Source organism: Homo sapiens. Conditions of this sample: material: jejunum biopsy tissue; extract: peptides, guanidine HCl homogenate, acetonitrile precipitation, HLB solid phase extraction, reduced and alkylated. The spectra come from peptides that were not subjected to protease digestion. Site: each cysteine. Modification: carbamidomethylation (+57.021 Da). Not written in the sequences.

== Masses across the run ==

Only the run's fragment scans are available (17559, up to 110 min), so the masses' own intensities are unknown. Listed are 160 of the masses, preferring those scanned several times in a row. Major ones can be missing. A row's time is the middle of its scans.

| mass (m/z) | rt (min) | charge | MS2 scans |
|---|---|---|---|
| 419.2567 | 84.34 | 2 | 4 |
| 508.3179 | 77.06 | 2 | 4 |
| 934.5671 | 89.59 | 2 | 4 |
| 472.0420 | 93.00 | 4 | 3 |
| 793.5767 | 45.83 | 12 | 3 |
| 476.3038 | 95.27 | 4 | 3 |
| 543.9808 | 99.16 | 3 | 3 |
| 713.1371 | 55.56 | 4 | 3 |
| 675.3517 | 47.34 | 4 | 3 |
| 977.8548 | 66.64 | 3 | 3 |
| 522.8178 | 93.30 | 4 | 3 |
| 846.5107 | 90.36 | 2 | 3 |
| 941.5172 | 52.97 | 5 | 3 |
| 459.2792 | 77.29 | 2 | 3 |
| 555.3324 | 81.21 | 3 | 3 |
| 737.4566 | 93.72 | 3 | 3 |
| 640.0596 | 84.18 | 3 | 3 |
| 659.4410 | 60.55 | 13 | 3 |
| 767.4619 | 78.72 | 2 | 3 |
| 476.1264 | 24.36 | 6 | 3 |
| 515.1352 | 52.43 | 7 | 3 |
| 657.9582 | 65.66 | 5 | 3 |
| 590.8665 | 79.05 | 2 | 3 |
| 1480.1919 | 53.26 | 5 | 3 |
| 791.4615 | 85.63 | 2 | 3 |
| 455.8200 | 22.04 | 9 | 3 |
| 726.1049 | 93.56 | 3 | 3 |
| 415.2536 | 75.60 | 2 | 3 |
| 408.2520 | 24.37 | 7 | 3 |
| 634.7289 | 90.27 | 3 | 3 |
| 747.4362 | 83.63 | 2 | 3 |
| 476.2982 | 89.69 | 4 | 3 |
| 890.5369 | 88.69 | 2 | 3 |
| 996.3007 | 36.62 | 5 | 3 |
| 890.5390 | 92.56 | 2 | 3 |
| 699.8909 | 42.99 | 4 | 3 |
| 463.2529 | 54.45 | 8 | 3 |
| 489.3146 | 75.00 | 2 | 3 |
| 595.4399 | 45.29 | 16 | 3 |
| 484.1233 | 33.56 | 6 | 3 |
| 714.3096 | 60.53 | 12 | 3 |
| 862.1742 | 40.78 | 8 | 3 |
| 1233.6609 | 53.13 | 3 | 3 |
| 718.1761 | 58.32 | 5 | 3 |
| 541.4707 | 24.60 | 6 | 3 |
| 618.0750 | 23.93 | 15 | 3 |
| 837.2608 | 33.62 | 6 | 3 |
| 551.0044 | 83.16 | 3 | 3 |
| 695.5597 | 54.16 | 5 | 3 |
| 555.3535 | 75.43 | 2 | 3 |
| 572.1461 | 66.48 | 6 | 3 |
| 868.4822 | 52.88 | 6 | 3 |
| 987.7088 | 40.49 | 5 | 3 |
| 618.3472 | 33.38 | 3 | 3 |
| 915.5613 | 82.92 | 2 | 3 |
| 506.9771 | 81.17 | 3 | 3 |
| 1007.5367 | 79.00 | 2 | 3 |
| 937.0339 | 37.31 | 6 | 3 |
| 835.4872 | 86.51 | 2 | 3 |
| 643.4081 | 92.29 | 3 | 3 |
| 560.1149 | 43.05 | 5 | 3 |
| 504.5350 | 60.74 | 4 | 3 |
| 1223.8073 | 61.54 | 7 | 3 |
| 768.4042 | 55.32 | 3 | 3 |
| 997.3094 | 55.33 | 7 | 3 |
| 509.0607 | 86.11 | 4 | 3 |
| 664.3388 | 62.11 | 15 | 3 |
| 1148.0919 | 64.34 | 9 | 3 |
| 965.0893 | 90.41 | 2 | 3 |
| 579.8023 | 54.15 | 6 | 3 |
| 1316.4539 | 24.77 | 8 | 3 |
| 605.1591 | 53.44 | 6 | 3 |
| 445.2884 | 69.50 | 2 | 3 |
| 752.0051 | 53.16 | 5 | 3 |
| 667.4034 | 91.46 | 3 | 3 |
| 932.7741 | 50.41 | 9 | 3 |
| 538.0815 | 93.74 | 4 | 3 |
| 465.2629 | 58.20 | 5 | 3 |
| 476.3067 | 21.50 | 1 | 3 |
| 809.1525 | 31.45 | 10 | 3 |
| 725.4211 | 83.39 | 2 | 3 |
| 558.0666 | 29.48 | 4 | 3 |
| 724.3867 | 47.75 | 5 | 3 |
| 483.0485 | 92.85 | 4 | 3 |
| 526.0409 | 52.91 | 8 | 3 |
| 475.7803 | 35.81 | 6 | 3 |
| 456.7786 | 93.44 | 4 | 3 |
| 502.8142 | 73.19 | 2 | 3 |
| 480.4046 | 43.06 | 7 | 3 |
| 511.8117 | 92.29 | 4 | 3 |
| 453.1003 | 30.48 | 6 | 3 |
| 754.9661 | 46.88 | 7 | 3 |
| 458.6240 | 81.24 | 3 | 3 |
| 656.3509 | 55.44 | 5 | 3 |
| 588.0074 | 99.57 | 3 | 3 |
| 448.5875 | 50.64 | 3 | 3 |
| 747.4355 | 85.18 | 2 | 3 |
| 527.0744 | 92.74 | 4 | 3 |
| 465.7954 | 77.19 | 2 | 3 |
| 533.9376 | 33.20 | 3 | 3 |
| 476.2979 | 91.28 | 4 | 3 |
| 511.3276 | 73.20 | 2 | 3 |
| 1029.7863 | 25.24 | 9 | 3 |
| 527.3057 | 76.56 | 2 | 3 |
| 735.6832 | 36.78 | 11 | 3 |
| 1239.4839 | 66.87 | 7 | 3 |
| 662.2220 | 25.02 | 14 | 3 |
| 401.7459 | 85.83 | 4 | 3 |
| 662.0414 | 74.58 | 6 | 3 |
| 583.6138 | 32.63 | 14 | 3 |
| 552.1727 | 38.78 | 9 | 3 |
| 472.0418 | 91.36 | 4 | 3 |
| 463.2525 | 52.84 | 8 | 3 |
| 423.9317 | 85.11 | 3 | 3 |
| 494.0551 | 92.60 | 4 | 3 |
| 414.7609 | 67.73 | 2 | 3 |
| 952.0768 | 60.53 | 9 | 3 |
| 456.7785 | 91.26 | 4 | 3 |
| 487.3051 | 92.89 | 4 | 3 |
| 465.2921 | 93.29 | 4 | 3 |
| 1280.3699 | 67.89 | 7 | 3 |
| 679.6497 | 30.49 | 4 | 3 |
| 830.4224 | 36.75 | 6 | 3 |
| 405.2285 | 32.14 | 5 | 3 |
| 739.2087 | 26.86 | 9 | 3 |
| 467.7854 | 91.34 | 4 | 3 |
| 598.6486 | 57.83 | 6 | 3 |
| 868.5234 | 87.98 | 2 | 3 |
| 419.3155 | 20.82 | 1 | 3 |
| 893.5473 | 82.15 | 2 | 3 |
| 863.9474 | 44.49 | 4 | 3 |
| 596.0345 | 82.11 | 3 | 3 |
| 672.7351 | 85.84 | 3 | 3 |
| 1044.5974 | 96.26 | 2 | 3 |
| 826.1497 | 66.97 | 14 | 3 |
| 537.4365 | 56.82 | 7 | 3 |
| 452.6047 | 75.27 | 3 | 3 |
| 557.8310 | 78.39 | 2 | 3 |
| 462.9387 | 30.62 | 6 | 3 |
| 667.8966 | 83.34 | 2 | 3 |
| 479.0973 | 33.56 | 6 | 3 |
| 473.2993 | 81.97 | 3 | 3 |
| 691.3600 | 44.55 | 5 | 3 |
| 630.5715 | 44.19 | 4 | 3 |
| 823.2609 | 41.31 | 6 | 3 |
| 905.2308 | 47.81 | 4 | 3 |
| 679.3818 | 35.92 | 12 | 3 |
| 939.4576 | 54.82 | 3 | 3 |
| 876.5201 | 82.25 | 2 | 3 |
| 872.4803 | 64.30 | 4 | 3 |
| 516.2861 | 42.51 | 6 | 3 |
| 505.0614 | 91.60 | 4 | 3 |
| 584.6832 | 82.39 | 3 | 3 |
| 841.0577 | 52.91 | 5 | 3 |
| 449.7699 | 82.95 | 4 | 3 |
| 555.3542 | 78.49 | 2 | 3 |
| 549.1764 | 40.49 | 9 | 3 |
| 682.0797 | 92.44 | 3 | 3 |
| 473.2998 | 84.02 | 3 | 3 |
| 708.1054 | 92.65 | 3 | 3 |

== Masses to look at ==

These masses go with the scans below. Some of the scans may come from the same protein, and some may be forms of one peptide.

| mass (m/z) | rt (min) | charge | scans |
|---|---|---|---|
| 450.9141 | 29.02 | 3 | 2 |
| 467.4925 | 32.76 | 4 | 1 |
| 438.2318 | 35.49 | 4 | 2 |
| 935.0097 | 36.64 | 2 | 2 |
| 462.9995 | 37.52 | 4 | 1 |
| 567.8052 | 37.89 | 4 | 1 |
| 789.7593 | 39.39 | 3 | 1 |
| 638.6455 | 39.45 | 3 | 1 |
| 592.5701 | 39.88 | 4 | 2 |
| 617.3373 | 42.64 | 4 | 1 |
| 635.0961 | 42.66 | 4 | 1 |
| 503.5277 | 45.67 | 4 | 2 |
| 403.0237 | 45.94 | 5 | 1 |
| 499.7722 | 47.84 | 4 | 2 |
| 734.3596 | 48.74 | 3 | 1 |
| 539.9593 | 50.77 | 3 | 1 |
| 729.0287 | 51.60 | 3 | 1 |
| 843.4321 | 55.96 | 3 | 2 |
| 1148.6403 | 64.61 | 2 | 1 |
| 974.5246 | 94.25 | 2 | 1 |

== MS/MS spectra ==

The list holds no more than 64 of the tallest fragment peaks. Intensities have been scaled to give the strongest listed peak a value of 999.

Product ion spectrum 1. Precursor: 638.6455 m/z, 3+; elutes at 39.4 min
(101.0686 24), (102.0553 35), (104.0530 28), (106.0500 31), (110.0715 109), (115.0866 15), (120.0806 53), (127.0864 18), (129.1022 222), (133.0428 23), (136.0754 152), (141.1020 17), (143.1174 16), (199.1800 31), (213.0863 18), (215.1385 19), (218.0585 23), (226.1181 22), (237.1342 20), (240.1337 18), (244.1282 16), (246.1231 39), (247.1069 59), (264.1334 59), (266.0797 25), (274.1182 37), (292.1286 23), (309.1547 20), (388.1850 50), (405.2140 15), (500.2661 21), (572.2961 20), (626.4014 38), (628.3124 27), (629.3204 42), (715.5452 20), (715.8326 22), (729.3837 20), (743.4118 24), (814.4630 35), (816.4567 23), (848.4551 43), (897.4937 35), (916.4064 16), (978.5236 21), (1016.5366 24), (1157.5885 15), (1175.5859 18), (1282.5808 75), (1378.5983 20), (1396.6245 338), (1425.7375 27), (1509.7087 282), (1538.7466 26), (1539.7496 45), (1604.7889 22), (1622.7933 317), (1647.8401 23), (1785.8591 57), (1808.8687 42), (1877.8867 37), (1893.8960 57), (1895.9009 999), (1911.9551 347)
What each peak is:
y(1) +S: 106.05
y(2) +C: 266.08
y(12): 1282.58
y(13) +N: 1396.62
y(14) +I: 1509.71
y(15) +L: 1622.79
y(16) +Y: 1785.86
b(2) +QY: 292.13
b(3) +L: 405.21
b(16): 1808.87
y(15)-H2O: 1604.79
b(2)-H2O: 274.12
b(3)-NH3: 388.19
a(2): 264.13
Imm-E: 102.06
Imm-M: 104.05
Imm-C(cam): 133.04
Imm-Y: 136.08
First choice: QYLINARLSSEKGMGCS
Confidence in the match: probable

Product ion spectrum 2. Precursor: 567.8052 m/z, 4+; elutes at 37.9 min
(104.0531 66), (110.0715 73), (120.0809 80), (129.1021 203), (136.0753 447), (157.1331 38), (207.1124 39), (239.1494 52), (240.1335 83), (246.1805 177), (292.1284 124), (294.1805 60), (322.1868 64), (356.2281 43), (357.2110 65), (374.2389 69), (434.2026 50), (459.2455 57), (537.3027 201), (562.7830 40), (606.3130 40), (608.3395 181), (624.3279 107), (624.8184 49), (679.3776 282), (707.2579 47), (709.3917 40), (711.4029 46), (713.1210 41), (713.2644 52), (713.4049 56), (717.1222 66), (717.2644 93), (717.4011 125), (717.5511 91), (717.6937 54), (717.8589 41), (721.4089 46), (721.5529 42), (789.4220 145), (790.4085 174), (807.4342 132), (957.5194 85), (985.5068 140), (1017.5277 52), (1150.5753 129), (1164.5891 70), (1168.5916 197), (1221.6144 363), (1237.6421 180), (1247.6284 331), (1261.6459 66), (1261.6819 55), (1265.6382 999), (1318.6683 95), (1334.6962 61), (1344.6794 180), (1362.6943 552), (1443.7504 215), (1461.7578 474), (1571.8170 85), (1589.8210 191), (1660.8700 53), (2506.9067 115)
What each peak is:
y(2) +KV: 246.18
y(3) +Q: 374.24
y(4) +Y: 537.30
y(5) +A: 608.34
y(6) +A: 679.38
y(7) +Q: 807.43
b(3) +LAH: 322.19
b(4) +H: 459.25
b(5) +F: 606.31
b(10): 1168.59
b(11) +P: 1265.64
b(12) +P: 1362.69
b(13) +V: 1461.76
b(14) +Q: 1589.82
b(15) +A: 1660.87
y(3)-H2O: 356.23
y(3)-NH3: 357.21
y(7)-NH3: 790.41
b(10)-H2O: 1150.58
b(11)-H2O: 1247.63
b(12)-H2O: 1344.68
b(13)-H2O: 1443.75
b(14)-H2O: 1571.82
a(2): 157.13
a(11): 1237.64
a(12): 1334.70
YQ internal: 292.13
PPV internal: 294.18
QAAY internal: 434.20
Imm-H: 110.07
Imm-F: 120.08
Imm-Y: 136.08
First choice: LAHHFGKEFTPPVQAAYQKV
Confidence in the match: confident

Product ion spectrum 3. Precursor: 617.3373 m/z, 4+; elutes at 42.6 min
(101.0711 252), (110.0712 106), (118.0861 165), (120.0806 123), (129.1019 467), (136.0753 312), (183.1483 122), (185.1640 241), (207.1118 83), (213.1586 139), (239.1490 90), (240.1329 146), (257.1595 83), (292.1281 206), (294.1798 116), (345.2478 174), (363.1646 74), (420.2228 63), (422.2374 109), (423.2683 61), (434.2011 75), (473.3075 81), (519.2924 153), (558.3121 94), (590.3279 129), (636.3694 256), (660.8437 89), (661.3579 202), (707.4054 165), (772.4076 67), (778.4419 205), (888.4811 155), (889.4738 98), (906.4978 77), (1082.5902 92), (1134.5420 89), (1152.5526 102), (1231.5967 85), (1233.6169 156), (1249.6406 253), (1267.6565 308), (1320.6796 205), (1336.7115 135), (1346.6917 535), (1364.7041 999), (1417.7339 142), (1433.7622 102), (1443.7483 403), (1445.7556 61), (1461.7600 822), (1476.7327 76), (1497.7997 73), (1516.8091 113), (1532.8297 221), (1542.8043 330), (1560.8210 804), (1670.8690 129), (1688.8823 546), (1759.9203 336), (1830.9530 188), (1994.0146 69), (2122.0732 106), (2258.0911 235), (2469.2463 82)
What each peak is:
y(1) +V: 118.09
y(3) +KV: 345.25
y(4) +Q: 473.31
y(5) +Y: 636.37
y(6) +A: 707.41
y(7) +A: 778.44
y(8) +Q: 906.50
b(2) +VL: 213.16
b(5) +AHH: 558.31
b(11): 1267.66
b(12) +P: 1364.70
b(13) +P: 1461.76
b(14) +V: 1560.82
b(15) +Q: 1688.88
b(16) +A: 1759.92
b(17) +A: 1830.95
b(18) +Y: 1994.01
b(19) +Q: 2122.07
y(8)-NH3: 889.47
b(11)-H2O: 1249.64
b(12)-H2O: 1346.69
b(13)-H2O: 1443.75
b(14)-H2O: 1542.80
b(14)-NH3(2+): 772.41
b(15)-H2O: 1670.87
a(2): 185.16
a(12): 1336.71
a(13): 1433.76
a(14): 1532.83
QK internal: 257.16
YQ internal: 292.13
PPV internal: 294.18
AYQ internal: 363.16
YQK internal: 420.22
PPVQ internal: 422.24
QAAY internal: 434.20
YQKV internal: 519.29
Imm-Q: 101.07
Imm-H: 110.07
Imm-F: 120.08
Imm-Y: 136.08
First choice: VLAHHFGKEFTPPVQAAYQKVV
Confidence in the match: confident

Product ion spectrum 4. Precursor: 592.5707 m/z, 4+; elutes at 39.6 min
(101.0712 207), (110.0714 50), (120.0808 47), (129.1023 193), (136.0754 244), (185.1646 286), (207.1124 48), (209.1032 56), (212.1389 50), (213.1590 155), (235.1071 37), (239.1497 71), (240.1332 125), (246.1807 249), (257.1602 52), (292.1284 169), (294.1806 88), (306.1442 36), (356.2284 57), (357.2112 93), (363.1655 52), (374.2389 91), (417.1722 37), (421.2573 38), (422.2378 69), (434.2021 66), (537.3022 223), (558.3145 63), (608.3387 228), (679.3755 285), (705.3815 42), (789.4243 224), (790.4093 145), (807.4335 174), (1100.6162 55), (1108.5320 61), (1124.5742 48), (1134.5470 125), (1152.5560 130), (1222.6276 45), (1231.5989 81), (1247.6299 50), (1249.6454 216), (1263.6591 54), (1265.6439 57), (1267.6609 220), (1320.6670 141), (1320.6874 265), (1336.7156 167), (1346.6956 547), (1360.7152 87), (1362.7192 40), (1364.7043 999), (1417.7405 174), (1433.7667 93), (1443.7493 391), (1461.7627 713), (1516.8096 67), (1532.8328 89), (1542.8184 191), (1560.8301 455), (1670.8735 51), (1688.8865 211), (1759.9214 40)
Against scan 2, this peptide measures about 99.06 Da heavier. The peaks in common include scan 2's y(2), y(3), y(4), y(5), y(6) and y(7). Moved by the same mass: scan 2's b(3) to 421.26 (b(4) here), b(4) to 558.31 (b(5) here), b(5) to 705.38 (b(6) here), b(10) to 1267.66 (b(11) here), b(11) to 1364.70 (b(12) here).
What each peak is:
y(2) +KV: 246.18
y(3) +Q: 374.24
y(4) +Y: 537.30
y(5) +A: 608.34
y(6) +A: 679.38
y(7) +Q: 807.43
y(10) +PPV: 1100.62
b(2) +VL: 213.16
b(4) +AH: 421.26
b(5) +H: 558.31
b(6) +F: 705.38
b(11): 1267.66
b(12) +P: 1364.70
b(13) +P: 1461.76
b(14) +V: 1560.83
b(15) +Q: 1688.89
b(16) +A: 1759.92
y(3)-H2O: 356.23
y(3)-NH3: 357.21
y(7)-NH3: 790.41
b(11)-H2O: 1249.65
b(12)-H2O: 1346.70
b(13)-H2O: 1443.75
b(14)-H2O: 1542.82
b(15)-H2O: 1670.87
a(2): 185.16
a(12): 1336.72
a(13): 1433.77
a(14): 1532.83
AY-CO internal: 207.11
AH internal: 209.10
AY internal: 235.11
QK internal: 257.16
YQ internal: 292.13
PPV internal: 294.18
AAY internal: 306.14
AYQ internal: 363.17
PPVQ internal: 422.24
QAAY internal: 434.20
Imm-Q: 101.07
Imm-H: 110.07
Imm-F: 120.08
Imm-Y: 136.08
First choice: VLAHHFGKEFTPPVQAAYQKV
Confidence in the match: confident

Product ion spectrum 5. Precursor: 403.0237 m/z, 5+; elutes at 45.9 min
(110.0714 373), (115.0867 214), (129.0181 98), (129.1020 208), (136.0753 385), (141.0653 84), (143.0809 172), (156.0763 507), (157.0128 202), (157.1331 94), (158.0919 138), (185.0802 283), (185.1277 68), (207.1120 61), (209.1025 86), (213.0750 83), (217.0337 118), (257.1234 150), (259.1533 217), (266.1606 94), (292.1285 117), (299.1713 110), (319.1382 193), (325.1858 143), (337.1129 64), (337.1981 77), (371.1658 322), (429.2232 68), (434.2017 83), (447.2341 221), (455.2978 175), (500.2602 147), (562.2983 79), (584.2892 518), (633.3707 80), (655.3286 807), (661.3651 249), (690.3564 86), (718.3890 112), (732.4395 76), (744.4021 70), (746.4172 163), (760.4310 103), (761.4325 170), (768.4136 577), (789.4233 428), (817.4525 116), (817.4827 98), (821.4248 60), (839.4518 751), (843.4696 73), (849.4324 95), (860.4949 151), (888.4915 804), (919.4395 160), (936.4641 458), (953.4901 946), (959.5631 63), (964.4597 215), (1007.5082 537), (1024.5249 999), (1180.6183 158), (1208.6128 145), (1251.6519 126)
What each peak is:
y(1) +H: 156.08
y(2) +Y: 319.14
y(3) +K: 447.23
y(4) +H: 584.29
y(5) +A: 655.33
y(6) +L: 768.41
y(7) +A: 839.45
y(8) +N: 953.49
y(9) +A: 1024.52
y(11) +GV: 1180.62
y(12) +A: 1251.65
b(2) +AA: 143.08
b(4) +YQ: 434.20
b(5) +K: 562.30
b(6) +V: 661.37
b(7) +V: 760.43
b(9) +AG: 888.49
y(3)-H2O: 429.22
y(8)-NH3: 936.46
y(9)-NH3: 1007.51
a(2): 115.09
a(6): 633.37
a(7): 732.44
a(9): 860.49
AL-CO internal: 157.13
AL internal: 185.13
AH internal: 209.10
ANA internal: 257.12
HK internal: 266.16
YQ internal: 292.13
NAL internal: 299.17
AHK internal: 337.20
QKVV internal: 455.30
AHKY internal: 500.26
Imm-H: 110.07
Imm-Y: 136.08
First choice: AAYQKVVAGVANALAHKYH
Confidence in the match: confident

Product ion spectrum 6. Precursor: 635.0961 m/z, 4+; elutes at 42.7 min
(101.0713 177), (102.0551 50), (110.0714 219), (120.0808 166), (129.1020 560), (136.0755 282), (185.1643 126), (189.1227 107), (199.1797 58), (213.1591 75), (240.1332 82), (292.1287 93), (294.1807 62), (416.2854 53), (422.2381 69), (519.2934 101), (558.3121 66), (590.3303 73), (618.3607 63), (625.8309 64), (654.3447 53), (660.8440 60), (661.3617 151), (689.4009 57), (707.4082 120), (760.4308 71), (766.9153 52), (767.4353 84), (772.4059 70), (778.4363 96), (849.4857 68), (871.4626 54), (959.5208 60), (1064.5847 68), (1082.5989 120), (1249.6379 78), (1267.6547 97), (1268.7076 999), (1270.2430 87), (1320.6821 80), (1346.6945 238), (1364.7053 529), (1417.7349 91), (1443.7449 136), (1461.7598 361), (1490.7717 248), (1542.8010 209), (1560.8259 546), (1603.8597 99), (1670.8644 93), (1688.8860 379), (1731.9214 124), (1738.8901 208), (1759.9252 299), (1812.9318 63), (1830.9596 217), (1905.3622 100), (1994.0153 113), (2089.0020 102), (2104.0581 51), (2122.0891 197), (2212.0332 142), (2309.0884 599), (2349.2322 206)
Against scan 3, this peptide measures about 71.04 Da heavier. Recurring here: that scan's b(12), b(13), b(14), b(15), b(16), b(17), b(18) and b(19). Shifted by that mass: scan 3's y(1) to 189.12 (y(2) here), y(3) to 416.29 (y(4) here), y(5) to 707.41 (y(6) here), y(6) to 778.44 (y(7) here), y(7) to 849.49 (y(8) here).
What each peak is:
y(2) +VA: 189.12
y(4) +KV: 416.29
y(6) +YQ: 707.41
y(7) +A: 778.44
y(8) +A: 849.49
b(2) +VL: 213.16
b(5) +AHH: 558.31
b(11): 1267.65
b(12) +P: 1364.71
b(13) +P: 1461.76
b(14) +V: 1560.83
b(15) +Q: 1688.89
b(16) +A: 1759.93
b(17) +A: 1830.96
b(18) +Y: 1994.02
b(19) +Q: 2122.09
b(21) +KV: 2349.23
b(11)-H2O: 1249.64
b(12)-H2O: 1346.69
b(13)-H2O: 1443.74
b(14)-NH3(2+): 772.41
b(15)-H2O: 1670.86
b(16)-H2O(2+): 871.46
b(19)-H2O: 2104.06
a(2): 185.16
a(16): 1731.92
YQ internal: 292.13
PPV internal: 294.18
PPVQ internal: 422.24
YQKV internal: 519.29
Imm-Q: 101.07
Imm-E: 102.06
Imm-H: 110.07
Imm-F: 120.08
Imm-Y: 136.08
First choice: VLAHHFGKEFTPPVQAAYQKVVA
Confidence in the match: confident

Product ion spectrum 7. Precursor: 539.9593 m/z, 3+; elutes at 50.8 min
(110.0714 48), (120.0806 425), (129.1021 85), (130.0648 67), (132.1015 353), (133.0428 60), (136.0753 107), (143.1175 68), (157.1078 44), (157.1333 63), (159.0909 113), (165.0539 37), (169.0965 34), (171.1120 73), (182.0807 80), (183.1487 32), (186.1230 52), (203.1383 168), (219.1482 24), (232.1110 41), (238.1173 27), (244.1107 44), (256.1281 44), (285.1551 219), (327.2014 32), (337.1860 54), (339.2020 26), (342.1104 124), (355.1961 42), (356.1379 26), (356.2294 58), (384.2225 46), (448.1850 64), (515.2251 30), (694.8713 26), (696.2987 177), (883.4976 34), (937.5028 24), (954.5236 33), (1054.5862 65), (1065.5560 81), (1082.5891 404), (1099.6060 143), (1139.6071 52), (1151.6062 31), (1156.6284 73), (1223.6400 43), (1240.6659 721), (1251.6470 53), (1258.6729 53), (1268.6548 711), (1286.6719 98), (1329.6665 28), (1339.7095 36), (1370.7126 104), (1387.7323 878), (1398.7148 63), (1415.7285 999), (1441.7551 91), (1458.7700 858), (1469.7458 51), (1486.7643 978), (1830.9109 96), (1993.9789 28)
What each peak is:
y(1) +I: 132.10
y(2) +A: 203.14
b(8): 954.52
b(9) +Q: 1082.59
b(10) +W: 1268.65
b(11) +F: 1415.73
b(12) +A: 1486.76
b(8)-NH3: 937.50
b(9)-NH3: 1065.56
b(12)-NH3: 1469.75
a(9): 1054.59
a(10): 1240.67
a(11): 1387.73
a(12): 1458.77
Imm-F: 120.08
Imm-W: 159.09
First choice: RPPQFTRAQWFAI
Confidence in the match: confident

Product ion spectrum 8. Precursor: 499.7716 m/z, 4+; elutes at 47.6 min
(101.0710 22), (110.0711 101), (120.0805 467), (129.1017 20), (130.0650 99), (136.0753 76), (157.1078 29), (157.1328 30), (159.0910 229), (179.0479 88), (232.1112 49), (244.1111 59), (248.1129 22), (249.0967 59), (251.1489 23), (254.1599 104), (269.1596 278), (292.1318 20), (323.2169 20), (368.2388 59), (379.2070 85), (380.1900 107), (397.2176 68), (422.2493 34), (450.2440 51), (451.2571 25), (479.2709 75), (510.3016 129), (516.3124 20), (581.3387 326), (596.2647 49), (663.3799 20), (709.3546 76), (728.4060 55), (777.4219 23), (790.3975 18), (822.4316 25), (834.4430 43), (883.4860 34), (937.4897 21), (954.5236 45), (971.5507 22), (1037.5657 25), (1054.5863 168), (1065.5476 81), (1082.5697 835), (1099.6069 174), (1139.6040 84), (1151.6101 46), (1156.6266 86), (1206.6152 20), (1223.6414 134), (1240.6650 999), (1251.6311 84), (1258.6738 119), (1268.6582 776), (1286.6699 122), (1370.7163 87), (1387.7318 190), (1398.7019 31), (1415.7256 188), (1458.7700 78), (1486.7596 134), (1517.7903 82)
Compared with scan 7, this peptide measures about 378.20 Da heavier. The peaks in common include scan 7's b(8), b(10), b(11) and b(12). Shifted by that mass: scan 7's y(1) to 510.30 (y(4) here), y(2) to 581.34 (y(5) here).
What each peak is:
y(2) +HI: 269.16
y(3) +Q: 397.22
y(4) +I: 510.30
y(5) +A: 581.34
y(6) +F: 728.41
y(11): 1370.72
y(12) +F: 1517.79
b(2) +RP: 254.16
b(4) +PQ: 479.27
b(7) +FTR: 883.49
b(8) +A: 954.52
b(10) +QW: 1268.66
b(11) +F: 1415.73
b(12) +A: 1486.76
y(2)-H2O: 251.15
y(3)-H2O: 379.21
y(3)-NH3: 380.19
b(8)-NH3: 937.49
b(9)-NH3: 1065.55
b(10)-NH3: 1251.63
b(11)-NH3: 1398.70
a(3): 323.22
a(10): 1240.67
a(11): 1387.73
a(12): 1458.77
AIQH internal: 450.24
Imm-Q: 101.07
Imm-H: 110.07
Imm-F: 120.08
Imm-W: 159.09
First choice: RPPQFTRAQWFAIQHI
Confidence in the match: confident

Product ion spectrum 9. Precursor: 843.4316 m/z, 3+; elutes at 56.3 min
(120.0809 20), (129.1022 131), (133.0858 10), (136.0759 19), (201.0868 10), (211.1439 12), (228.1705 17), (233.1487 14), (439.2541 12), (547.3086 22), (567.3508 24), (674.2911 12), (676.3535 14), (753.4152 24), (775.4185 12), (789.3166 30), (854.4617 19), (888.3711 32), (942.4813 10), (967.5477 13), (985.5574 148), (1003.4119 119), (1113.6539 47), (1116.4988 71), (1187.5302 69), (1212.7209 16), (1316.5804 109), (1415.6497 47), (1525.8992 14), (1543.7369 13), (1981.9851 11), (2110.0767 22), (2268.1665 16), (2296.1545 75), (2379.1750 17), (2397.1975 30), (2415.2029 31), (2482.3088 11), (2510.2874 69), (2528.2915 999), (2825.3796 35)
What each peak is:
y(2) +TI: 233.15
y(5) +KGE: 547.31
y(6) +E: 676.35
y(7) +V: 775.42
y(9) +PL: 985.56
y(10) +K: 1113.65
y(11) +V: 1212.72
y(14) +LAE: 1525.90
b(5): 674.29
b(6) +D: 789.32
b(8) +VD: 1003.41
b(9) +L: 1116.50
b(10) +A: 1187.53
b(11) +E: 1316.58
b(12) +V: 1415.65
b(13) +K: 1543.74
b(17): 1981.99
b(18) +K: 2110.08
b(20) +GE: 2296.15
b(21) +T: 2397.20
y(9)-H2O: 967.55
b(21)-H2O: 2379.18
a(20): 2268.17
prec: 2528.29
PLVE internal: 439.25
PLVEK internal: 567.35
First choice: (ac)-SREMQDVDLAEVKPLVEKGETI
Confidence in the match: confident

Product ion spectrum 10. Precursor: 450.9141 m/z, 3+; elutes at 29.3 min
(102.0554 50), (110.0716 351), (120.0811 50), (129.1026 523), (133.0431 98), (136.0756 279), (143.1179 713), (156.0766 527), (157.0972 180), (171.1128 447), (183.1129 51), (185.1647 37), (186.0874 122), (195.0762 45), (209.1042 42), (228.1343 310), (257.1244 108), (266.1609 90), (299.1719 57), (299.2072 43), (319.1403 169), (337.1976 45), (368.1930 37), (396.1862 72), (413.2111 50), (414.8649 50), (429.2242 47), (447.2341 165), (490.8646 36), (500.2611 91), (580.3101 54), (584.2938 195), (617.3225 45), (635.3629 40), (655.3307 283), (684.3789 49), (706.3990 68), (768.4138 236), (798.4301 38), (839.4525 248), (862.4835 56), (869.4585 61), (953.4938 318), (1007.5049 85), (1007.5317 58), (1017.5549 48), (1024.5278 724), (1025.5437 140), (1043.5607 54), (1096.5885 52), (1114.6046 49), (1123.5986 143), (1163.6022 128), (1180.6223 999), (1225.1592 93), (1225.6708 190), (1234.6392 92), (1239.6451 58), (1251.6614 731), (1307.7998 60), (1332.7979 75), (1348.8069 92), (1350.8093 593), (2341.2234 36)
Relative to scan 5, the neutral mass is about 660.36 Da lighter. The peaks in common include scan 5's y(4), y(5), y(6), y(7), y(8), y(9), y(11) and y(12). Shifted by that mass: scan 5's b(9) to 228.13 (b(3) here).
What each peak is:
y(1) +H: 156.08
y(2) +Y: 319.14
y(3) +K: 447.23
y(4) +H: 584.29
y(5) +A: 655.33
y(6) +L: 768.41
y(7) +A: 839.45
y(8) +N: 953.49
y(9) +A: 1024.53
y(10) +V: 1123.60
y(11) +G: 1180.62
y(12) +A: 1251.66
b(2) +VA: 171.11
b(3) +G: 228.13
y(3)-H2O: 429.22
y(9)-NH3: 1007.50
y(11)-NH3: 1163.60
y(12)-NH3: 1234.64
a(2): 143.12
GV-CO internal: 129.10
GV internal: 157.10
AN internal: 186.09
AH internal: 209.10
ANA internal: 257.12
HK internal: 266.16
NAL internal: 299.17
AHK internal: 337.20
AHKY internal: 500.26
Imm-H: 110.07
Imm-Y: 136.08
First choice: VAGVANALAHKYH
Confidence in the match: confident

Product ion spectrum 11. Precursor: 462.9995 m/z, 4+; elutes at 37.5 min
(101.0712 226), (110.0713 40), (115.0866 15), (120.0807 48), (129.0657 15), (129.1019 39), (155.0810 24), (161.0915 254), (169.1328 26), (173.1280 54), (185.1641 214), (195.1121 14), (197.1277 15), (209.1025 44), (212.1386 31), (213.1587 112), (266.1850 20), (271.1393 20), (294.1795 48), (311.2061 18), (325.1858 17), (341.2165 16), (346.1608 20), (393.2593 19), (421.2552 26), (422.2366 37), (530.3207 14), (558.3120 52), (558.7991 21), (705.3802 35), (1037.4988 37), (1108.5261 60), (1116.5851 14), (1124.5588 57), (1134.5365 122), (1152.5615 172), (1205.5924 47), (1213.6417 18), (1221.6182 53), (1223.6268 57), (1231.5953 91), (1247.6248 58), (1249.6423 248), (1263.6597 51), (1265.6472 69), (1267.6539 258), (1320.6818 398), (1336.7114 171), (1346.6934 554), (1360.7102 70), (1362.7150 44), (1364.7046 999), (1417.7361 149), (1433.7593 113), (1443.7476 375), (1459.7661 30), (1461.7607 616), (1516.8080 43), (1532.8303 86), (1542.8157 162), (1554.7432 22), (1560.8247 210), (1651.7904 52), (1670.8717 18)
Against scan 4, this peptide measures about 518.28 Da lighter. Recurring here: scan 4's b(2), b(4), b(5), b(6), b(11), b(12), b(13) and b(14). Shifted by that mass: scan 4's y(6) to 161.09 (y(2) here).
What each peak is:
y(2) +AA: 161.09
b(2) +VL: 213.16
b(4) +AH: 421.26
b(5) +H: 558.31
b(6) +F: 705.38
b(11): 1267.65
b(12) +P: 1364.70
b(13) +P: 1461.76
b(14) +V: 1560.82
y(3)-H2O: 271.14
b(3)-H2O: 266.19
b(11)-H2O: 1249.64
b(12)-H2O: 1346.69
b(13)-H2O: 1443.75
b(14)-H2O: 1542.82
b(15)-H2O: 1670.87
a(2): 185.16
a(4): 393.26
a(5): 530.32
a(12): 1336.71
a(13): 1433.76
a(14): 1532.83
PV-CO internal: 169.13
PP internal: 195.11
PV internal: 197.13
AH internal: 209.10
PPV internal: 294.18
PVQ internal: 325.19
AHH internal: 346.16
PPVQ internal: 422.24
Imm-Q: 101.07
Imm-H: 110.07
Imm-F: 120.08
First choice: VLAHHFGKEFTPPVQAA
Confidence in the match: confident

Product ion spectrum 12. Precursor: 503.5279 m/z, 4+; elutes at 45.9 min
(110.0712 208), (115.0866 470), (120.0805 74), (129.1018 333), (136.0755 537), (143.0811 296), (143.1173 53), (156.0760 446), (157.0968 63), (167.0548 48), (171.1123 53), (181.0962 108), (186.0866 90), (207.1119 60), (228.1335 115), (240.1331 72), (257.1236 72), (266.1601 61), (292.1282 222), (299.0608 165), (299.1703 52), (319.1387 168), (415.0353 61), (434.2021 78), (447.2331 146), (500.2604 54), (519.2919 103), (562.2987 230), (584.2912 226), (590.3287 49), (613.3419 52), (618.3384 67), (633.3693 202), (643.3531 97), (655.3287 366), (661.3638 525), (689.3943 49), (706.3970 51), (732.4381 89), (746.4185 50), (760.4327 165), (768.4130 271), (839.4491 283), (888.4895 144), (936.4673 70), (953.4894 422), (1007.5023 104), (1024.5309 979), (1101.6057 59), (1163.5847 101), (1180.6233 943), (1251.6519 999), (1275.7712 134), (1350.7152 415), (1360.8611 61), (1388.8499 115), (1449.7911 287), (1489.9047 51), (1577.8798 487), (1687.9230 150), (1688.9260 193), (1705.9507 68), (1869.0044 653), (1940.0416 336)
The same neutral mass as scan 5, in a different charge state and at about the same time. Recurring here: scan 5's y(4), y(5), y(6), y(7), y(8), y(9), y(11) and y(12).
What each peak is:
y(1) +H: 156.08
y(2) +Y: 319.14
y(3) +K: 447.23
y(4) +H: 584.29
y(5) +A: 655.33
y(6) +L: 768.41
y(7) +A: 839.45
y(8) +N: 953.49
y(9) +A: 1024.53
y(11) +GV: 1180.62
y(12) +A: 1251.65
y(13) +V: 1350.72
y(14) +V: 1449.79
y(15) +K: 1577.88
y(16) +Q: 1705.95
y(17) +Y: 1869.00
y(18) +A: 1940.04
b(2) +AA: 143.08
b(4) +YQ: 434.20
b(5) +K: 562.30
b(6) +V: 661.36
b(7) +V: 760.43
b(9) +AG: 888.49
y(8)-NH3: 936.47
y(9)-NH3: 1007.50
y(11)-NH3: 1163.58
y(16)-NH3: 1688.93
b(6)-H2O: 643.35
a(2): 115.09
a(6): 633.37
a(7): 732.44
GV-CO internal: 129.10
VA-CO internal: 143.12
GV internal: 157.10
VA internal: 171.11
AN internal: 186.09
VAG internal: 228.13
ANA internal: 257.12
HK internal: 266.16
YQ internal: 292.13
NAL internal: 299.17
AHKY internal: 500.26
YQKV internal: 519.29
Imm-H: 110.07
Imm-Y: 136.08
First choice: AAYQKVVAGVANALAHKYH
Confidence in the match: confident

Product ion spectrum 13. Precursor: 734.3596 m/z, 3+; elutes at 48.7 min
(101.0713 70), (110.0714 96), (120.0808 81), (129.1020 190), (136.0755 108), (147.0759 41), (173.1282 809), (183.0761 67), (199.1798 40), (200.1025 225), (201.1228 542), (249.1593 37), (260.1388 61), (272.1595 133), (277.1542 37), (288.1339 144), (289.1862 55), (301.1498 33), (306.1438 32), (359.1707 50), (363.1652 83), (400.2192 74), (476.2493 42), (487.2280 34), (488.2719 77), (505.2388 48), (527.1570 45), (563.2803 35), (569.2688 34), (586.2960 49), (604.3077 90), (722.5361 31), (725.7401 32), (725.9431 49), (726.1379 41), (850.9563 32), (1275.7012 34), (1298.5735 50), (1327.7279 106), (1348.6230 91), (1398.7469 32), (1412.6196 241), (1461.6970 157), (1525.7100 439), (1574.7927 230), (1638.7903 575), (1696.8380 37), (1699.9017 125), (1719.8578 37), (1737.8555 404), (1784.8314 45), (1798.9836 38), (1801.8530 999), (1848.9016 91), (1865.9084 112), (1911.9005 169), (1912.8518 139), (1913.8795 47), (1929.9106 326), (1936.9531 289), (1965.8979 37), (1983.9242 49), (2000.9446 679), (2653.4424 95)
What each peak is:
y(5): 527.16
y(12): 1298.57
y(13) +N: 1412.62
y(14) +I: 1525.71
y(15) +L: 1638.79
y(16) +Y: 1801.85
y(17) +Q: 1929.91
y(18) +A: 2000.94
b(2) +SL: 201.12
b(3) +A: 272.16
b(4) +Q: 400.22
b(5) +Y: 563.28
y(13)-CH4SO: 1348.62
y(15)-CH4SO: 1574.79
y(16)-CH4SO: 1737.86
y(16)-NH3: 1784.83
y(17)-CH4SO: 1865.91
y(17)-H2O: 1911.90
y(18)-CH4SO: 1936.95
y(18)-NH3: 1983.92
a(2): 173.13
AQ internal: 200.10
YL-CO internal: 249.16
YL internal: 277.15
AQY internal: 363.17
LAQY internal: 476.25
Imm-Q: 101.07
Imm-Y: 136.08
First choice: SLAQYLINARLSSEKGM(ox)GCS
Confidence in the match: probable

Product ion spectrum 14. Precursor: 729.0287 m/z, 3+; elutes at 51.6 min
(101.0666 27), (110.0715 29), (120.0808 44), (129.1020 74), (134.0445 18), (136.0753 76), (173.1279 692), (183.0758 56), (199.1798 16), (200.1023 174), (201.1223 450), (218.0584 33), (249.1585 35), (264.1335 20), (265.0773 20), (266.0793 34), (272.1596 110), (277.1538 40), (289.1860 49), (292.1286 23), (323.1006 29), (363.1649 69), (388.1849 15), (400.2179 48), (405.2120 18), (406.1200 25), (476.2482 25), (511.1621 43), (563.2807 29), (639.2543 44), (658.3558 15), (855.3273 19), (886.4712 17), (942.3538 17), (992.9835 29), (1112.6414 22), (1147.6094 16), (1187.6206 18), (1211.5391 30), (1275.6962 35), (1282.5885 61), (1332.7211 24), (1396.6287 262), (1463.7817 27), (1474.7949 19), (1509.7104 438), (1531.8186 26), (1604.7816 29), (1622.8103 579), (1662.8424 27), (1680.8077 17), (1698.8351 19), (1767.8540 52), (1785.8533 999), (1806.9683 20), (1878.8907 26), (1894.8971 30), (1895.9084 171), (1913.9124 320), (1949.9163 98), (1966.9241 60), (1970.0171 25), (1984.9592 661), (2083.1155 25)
Compared with scan 13, the neutral mass is about 15.99 Da lighter. Shared peaks include scan 13's b(2), b(3), b(4) and b(5). Moved by the same mass: that scan's y(5) to 511.16, y(12) to 1282.59, y(13) to 1396.63, y(14) to 1509.71, y(15) to 1622.81.
What each peak is:
y(2) +CS: 266.08
y(3) +G: 323.10
y(5) +GM: 511.16
y(6) +K: 639.25
y(8) +SE: 855.33
y(9) +S: 942.35
y(11) +RL: 1211.54
y(12) +A: 1282.59
y(13) +N: 1396.63
y(14) +I: 1509.71
y(15) +L: 1622.81
y(16) +Y: 1785.85
y(17) +Q: 1913.91
y(18) +A: 1984.96
y(18)(2+): 992.98
b(2) +SL: 201.12
b(3) +A: 272.16
b(4) +Q: 400.22
b(5) +Y: 563.28
y(15)-H2O: 1604.78
y(16)-H2O: 1767.85
y(17)-H2O: 1895.91
y(18)-H2O: 1966.92
b(6)-H2O: 658.36
b(8)-NH3: 886.47
a(2): 173.13
AQ internal: 200.10
GC internal: 218.06
YL-CO internal: 249.16
QY-CO internal: 264.13
YL internal: 277.15
QY internal: 292.13
AQY internal: 363.16
QYL internal: 405.21
GMGC internal: 406.12
LAQY internal: 476.25
Imm-Y: 136.08
First choice: SLAQYLINARLSSEKGMGCS
Confidence in the match: confident

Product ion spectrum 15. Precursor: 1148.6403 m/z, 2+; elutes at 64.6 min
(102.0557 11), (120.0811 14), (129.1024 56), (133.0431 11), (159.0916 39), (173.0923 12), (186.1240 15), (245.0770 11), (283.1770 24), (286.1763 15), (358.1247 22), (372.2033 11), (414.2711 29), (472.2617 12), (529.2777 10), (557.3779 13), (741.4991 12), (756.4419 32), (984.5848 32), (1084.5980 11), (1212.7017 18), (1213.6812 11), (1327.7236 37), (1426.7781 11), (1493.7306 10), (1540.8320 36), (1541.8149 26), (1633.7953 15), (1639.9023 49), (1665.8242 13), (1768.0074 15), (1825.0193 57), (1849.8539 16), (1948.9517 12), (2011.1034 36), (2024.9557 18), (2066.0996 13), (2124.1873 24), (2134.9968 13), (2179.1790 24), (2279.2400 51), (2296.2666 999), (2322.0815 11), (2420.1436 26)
What each peak is:
y(5): 557.38
y(7) +AL: 741.50
y(10) +GGE: 984.58
y(12) +EV: 1212.70
y(13) +D: 1327.72
y(15) +NV: 1540.83
y(16) +V: 1639.90
y(17) +K: 1768.01
y(18) +G: 1825.02
y(19) +W: 2011.10
y(20) +L: 2124.19
b(2) +TA: 173.09
b(3) +L: 286.18
b(5) +WG: 529.28
b(7) +KV: 756.44
b(20): 2066.10
b(21) +L: 2179.18
prec: 2296.27
WGK internal: 372.20
Imm-E: 102.06
Imm-W: 159.09
First choice: TALWGKVNVDEVGGEALGRLLV
Confidence in the match: confident

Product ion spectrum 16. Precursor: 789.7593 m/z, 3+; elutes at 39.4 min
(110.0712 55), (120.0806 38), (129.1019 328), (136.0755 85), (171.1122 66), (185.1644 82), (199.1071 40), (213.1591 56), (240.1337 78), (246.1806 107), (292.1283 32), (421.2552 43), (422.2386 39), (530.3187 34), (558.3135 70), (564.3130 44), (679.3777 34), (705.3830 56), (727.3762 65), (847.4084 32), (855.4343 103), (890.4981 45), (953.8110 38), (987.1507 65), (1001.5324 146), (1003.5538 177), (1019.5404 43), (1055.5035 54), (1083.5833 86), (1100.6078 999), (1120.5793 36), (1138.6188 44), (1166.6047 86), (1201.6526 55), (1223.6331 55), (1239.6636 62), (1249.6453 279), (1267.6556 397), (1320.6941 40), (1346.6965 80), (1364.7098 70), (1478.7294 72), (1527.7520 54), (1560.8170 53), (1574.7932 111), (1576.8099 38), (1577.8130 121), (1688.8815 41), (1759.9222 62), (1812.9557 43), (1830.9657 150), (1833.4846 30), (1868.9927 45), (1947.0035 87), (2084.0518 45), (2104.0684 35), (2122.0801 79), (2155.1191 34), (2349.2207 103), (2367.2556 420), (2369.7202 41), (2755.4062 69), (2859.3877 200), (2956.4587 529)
The same neutral mass as scan 4, in a different charge state and at about the same time. The peaks in common include scan 4's b(11), b(12), b(14), b(15), b(16), y(2), y(6) and y(10).
What each peak is:
y(2) +KV: 246.18
y(6): 679.38
y(9) +PVQ: 1003.55
y(10) +P: 1100.61
y(11) +T: 1201.65
y(17): 1947.00
y(18) +H: 2084.05
y(19) +A: 2155.12
b(2) +VL: 213.16
b(4) +AH: 421.26
b(5) +H: 558.31
b(6) +F: 705.38
b(8) +GK: 890.50
b(9) +E: 1019.54
b(10) +F: 1166.60
b(11) +T: 1267.66
b(12) +P: 1364.71
b(14) +PV: 1560.82
b(15) +Q: 1688.88
b(16) +A: 1759.92
b(17) +A: 1830.97
b(19) +YQ: 2122.08
y(10)-NH3: 1083.58
b(9)-H2O: 1001.53
b(11)-H2O: 1249.65
b(12)-H2O: 1346.70
b(17)-H2O: 1812.96
b(19)-H2O: 2104.07
a(2): 185.16
a(5): 530.32
a(10): 1138.62
a(11): 1239.66
prec: 2367.26
TP-CO internal: 171.11
TP internal: 199.11
YQ internal: 292.13
PPVQ internal: 422.24
PPVQAA internal: 564.31
Imm-H: 110.07
Imm-F: 120.08
Imm-Y: 136.08
First choice: VLAHHFGKEFTPPVQAAYQKV
Confidence in the match: confident

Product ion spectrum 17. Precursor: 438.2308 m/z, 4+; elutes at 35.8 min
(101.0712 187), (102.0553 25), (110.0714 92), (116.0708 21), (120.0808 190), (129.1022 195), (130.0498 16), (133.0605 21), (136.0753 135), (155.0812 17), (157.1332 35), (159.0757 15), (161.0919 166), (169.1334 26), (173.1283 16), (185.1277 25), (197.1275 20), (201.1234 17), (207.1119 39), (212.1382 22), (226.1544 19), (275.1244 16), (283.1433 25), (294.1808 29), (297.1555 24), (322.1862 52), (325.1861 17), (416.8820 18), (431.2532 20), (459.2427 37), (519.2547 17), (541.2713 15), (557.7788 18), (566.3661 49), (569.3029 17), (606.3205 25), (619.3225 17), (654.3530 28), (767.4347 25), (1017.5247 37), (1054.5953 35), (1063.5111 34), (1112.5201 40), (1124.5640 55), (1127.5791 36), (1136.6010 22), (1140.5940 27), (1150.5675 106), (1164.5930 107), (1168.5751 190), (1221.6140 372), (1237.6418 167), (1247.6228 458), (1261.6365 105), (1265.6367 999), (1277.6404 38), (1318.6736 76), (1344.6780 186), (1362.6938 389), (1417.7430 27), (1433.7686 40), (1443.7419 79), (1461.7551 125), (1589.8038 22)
Relative to scan 11, this peptide measures about 99.07 Da lighter. The peaks in common include scan 11's y(2). Moved by the same mass: that scan's b(4) to 322.19 (b(3) here), b(5) to 459.24 (b(4) here), b(6) to 606.32 (b(5) here), b(11) to 1168.58 (b(10) here), b(12) to 1265.64 (b(11) here).
What each peak is:
y(2) +AA: 161.09
b(2) +LA: 185.13
b(3) +H: 322.19
b(4) +H: 459.24
b(5) +F: 606.32
b(10): 1168.58
b(11) +P: 1265.64
b(12) +P: 1362.69
b(13) +V: 1461.76
b(14) +Q: 1589.80
y(11)-NH3: 1127.58
b(10)-H2O: 1150.57
b(11)-H2O: 1247.62
b(12)-H2O: 1344.68
b(13)-H2O: 1443.74
a(2): 157.13
a(10): 1140.59
a(11): 1237.64
a(13): 1433.77
PV-CO internal: 169.13
PV internal: 197.13
HH internal: 275.12
PPV internal: 294.18
PVQ internal: 325.19
Imm-Q: 101.07
Imm-E: 102.06
Imm-H: 110.07
Imm-F: 120.08
First choice: LAHHFGKEFTPPVQAA
Confidence in the match: confident

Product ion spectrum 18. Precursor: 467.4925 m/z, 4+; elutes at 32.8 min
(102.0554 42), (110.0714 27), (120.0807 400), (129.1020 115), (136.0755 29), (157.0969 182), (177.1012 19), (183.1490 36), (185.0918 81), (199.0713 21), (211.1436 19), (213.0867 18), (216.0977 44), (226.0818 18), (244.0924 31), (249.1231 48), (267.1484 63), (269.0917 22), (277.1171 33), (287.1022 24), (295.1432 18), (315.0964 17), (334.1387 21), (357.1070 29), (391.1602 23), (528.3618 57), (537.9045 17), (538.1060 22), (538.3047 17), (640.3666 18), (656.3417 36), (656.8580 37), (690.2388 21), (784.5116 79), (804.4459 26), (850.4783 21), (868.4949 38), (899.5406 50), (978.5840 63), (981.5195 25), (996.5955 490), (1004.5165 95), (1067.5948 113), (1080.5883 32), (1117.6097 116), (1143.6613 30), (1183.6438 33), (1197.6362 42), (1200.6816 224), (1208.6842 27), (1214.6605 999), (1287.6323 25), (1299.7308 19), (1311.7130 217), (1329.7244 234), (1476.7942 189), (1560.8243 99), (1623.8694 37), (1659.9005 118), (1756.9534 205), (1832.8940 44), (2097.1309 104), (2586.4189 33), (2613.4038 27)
What each peak is:
y(4): 528.36
y(6) +KQ: 784.51
y(7) +D: 899.54
y(8) +P: 996.60
y(9) +F: 1143.66
y(10) +G: 1200.68
y(11) +E: 1329.72
y(12) +F: 1476.79
y(13) +F: 1623.87
b(2) +NE: 244.09
b(3) +F: 391.16
y(1)-H2O: 129.10
y(8)-H2O: 978.58
y(11)-H2O: 1311.71
y(11)-NH3(2+): 656.86
b(2)-H2O: 226.08
a(2): 216.10
PD-CO internal: 185.09
PD internal: 213.09
EF-CO internal: 249.12
FF-CO internal: 267.15
EF internal: 277.12
FF internal: 295.14
FEG internal: 334.14
Imm-E: 102.06
Imm-F: 120.08
First choice: NEFFEGFPDKQPRKK
Confidence in the match: confident

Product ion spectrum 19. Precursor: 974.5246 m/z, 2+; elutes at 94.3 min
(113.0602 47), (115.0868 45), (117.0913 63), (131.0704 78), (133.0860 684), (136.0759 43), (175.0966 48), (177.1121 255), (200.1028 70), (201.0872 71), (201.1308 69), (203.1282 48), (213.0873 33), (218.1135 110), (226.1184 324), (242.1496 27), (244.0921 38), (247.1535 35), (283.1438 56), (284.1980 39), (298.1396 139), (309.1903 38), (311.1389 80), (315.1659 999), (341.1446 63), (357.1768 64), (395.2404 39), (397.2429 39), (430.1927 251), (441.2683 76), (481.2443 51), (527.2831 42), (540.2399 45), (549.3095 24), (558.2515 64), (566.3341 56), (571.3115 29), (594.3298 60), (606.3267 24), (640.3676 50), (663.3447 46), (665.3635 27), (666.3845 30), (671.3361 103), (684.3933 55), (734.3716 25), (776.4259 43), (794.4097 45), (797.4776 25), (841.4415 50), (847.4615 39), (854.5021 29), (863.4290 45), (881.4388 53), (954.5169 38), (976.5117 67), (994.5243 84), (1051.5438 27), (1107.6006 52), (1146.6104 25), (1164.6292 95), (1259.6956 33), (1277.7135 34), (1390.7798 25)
What each peak is:
y(2) +QA: 218.11
y(3) +P: 315.17
y(4) +D: 430.19
y(5) +Q: 558.25
y(6) +L: 671.34
y(8) +GL: 841.44
y(9) +L: 954.52
b(2) +YF: 311.14
b(4) +LG: 481.24
b(5) +I: 594.33
b(6) +A: 665.36
b(7) +E: 794.41
b(8) +S: 881.44
b(9) +L: 994.52
b(10) +L: 1107.60
b(11) +G: 1164.63
b(12) +L: 1277.71
y(2)-H2O: 200.10
y(2)-NH3: 201.09
y(3)-NH3: 298.14
y(5)-H2O: 540.24
b(8)-H2O: 863.43
b(9)-H2O: 976.51
b(11)-H2O: 1146.61
b(12)-H2O: 1259.70
a(2): 283.14
a(5): 566.33
DP internal: 213.09
PQ internal: 226.12
LQ internal: 242.15
QD internal: 244.09
LGI internal: 284.20
QDP internal: 341.14
LQD internal: 357.18
Imm-Y: 136.08
First choice: YFLGIAESLLGLLQDPQA
Confidence in the match: confident

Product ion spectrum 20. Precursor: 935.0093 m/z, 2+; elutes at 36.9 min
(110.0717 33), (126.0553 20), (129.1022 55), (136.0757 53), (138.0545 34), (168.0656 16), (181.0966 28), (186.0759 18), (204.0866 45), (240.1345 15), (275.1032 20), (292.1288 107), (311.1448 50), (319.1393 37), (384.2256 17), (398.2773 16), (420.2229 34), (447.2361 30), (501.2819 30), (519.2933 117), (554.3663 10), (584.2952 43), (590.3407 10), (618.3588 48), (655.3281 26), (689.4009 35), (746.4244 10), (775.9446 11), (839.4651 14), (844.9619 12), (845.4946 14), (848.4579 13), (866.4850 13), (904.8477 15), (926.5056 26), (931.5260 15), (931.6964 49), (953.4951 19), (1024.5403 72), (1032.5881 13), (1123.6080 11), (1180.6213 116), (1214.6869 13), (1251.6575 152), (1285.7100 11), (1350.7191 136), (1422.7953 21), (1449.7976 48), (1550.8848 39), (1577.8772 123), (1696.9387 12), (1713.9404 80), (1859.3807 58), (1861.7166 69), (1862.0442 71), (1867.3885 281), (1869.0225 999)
Compared with scan 5, the neutral mass is about 142.08 Da lighter. Recurring here: that scan's y(3), y(4), y(5), y(7), y(8), y(9), y(11) and y(12). Shifted by that mass: that scan's b(4) to 292.13 (b(2) here), b(5) to 420.22 (b(3) here), b(6) to 519.29 (b(4) here), b(7) to 618.36 (b(5) here), b(9) to 746.42 (b(7) here).
What each peak is:
y(2) +YH: 319.14
y(3) +K: 447.24
y(4) +H: 584.30
y(5) +A: 655.33
y(7) +AL: 839.47
y(8) +N: 953.50
y(9) +A: 1024.54
y(10) +V: 1123.61
y(11) +G: 1180.62
y(12) +A: 1251.66
y(13) +V: 1350.72
y(14) +V: 1449.80
y(15) +K: 1577.88
b(2) +YQ: 292.13
b(3) +K: 420.22
b(4) +V: 519.29
b(5) +V: 618.36
b(6) +A: 689.40
b(7) +G: 746.42
b(8) +V: 845.49
b(12): 1214.69
b(13) +A: 1285.71
b(14) +H: 1422.80
b(15) +K: 1550.88
b(15)(2+): 775.94
b(16) +Y: 1713.94
y(16)-NH3(2+): 844.96
b(2)-NH3: 275.10
b(4)-H2O: 501.28
b(16)-NH3: 1696.94
b(16)-H2O(2+): 848.46
prec-NH3(2+): 926.51
prec: 1869.02
KVVA internal: 398.28
Imm-H: 110.07
Imm-Y: 136.08
First choice: YQKVVAGVANALAHKYH
Confidence in the match: confident

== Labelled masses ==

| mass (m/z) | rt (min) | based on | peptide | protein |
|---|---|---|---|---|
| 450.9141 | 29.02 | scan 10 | VAGVANALAHKYH | HBB (or a close relative) |
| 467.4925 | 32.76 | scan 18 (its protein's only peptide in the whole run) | NEFFEGFPDKQPRKK | S100A4 (rests on one peptide) |
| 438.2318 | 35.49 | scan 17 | LAHHFGKEFTPPVQAA | HBB (or a close relative) |
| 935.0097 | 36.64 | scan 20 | YQKVVAGVANALAHKYH | HBB (or a close relative) |
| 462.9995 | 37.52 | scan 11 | VLAHHFGKEFTPPVQAA | HBB (or a close relative) |
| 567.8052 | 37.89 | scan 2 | LAHHFGKEFTPPVQAAYQKV | HBB (or a close relative) |
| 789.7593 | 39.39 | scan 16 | VLAHHFGKEFTPPVQAAYQKV | HBB (or a close relative) |
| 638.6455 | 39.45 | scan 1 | QYLINARLSSEKGMGCS | PCBP1 |
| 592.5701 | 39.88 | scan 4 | VLAHHFGKEFTPPVQAAYQKV | HBB (or a close relative) |
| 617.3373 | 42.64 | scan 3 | VLAHHFGKEFTPPVQAAYQKVV | HBB (or a close relative) |
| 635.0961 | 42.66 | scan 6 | VLAHHFGKEFTPPVQAAYQKVVA | HBB (or a close relative) |
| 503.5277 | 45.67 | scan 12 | AAYQKVVAGVANALAHKYH | HBB (or a close relative) |
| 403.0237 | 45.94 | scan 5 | AAYQKVVAGVANALAHKYH | HBB (or a close relative) |
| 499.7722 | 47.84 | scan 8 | RPPQFTRAQWFAIQHI | RNASE3 |
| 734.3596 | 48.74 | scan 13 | SLAQYLINARLSSEKGM(ox)GCS | PCBP1 |
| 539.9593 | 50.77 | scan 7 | RPPQFTRAQWFAI | RNASE3 |
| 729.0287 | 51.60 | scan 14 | SLAQYLINARLSSEKGMGCS | PCBP1 |
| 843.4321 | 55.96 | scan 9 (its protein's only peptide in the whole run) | (ac)-SREMQDVDLAEVKPLVEKGETI | NDRG1 (rests on one peptide) |
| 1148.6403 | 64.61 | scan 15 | TALWGKVNVDEVGGEALGRLLV | HBB (or a close relative) |
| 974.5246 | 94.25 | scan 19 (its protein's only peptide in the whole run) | YFLGIAESLLGLLQDPQA | SLC25A22 (rests on one peptide) |

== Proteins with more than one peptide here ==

- Scans 1, 13 and 14: 2 peptides of Poly(rC)-binding protein 1 (PCBP1, Q15365). These scans cover residues 337-356 of its 356 residues.
- Scans 2, 3, 4, 5, 6, 10, 11, 12, 15, 16, 17 and 20: 10 peptides of Hemoglobin subunit beta (HBB, P68871). These scans cover residues 13-34 and 114-147 of its 147 residues. 3 of the peptides could also come from a close relative.
- Scans 7 and 8: 2 peptides of Eosinophil cationic protein (RNASE3, P12724). These scans cover residues 28-43 of its 160 residues.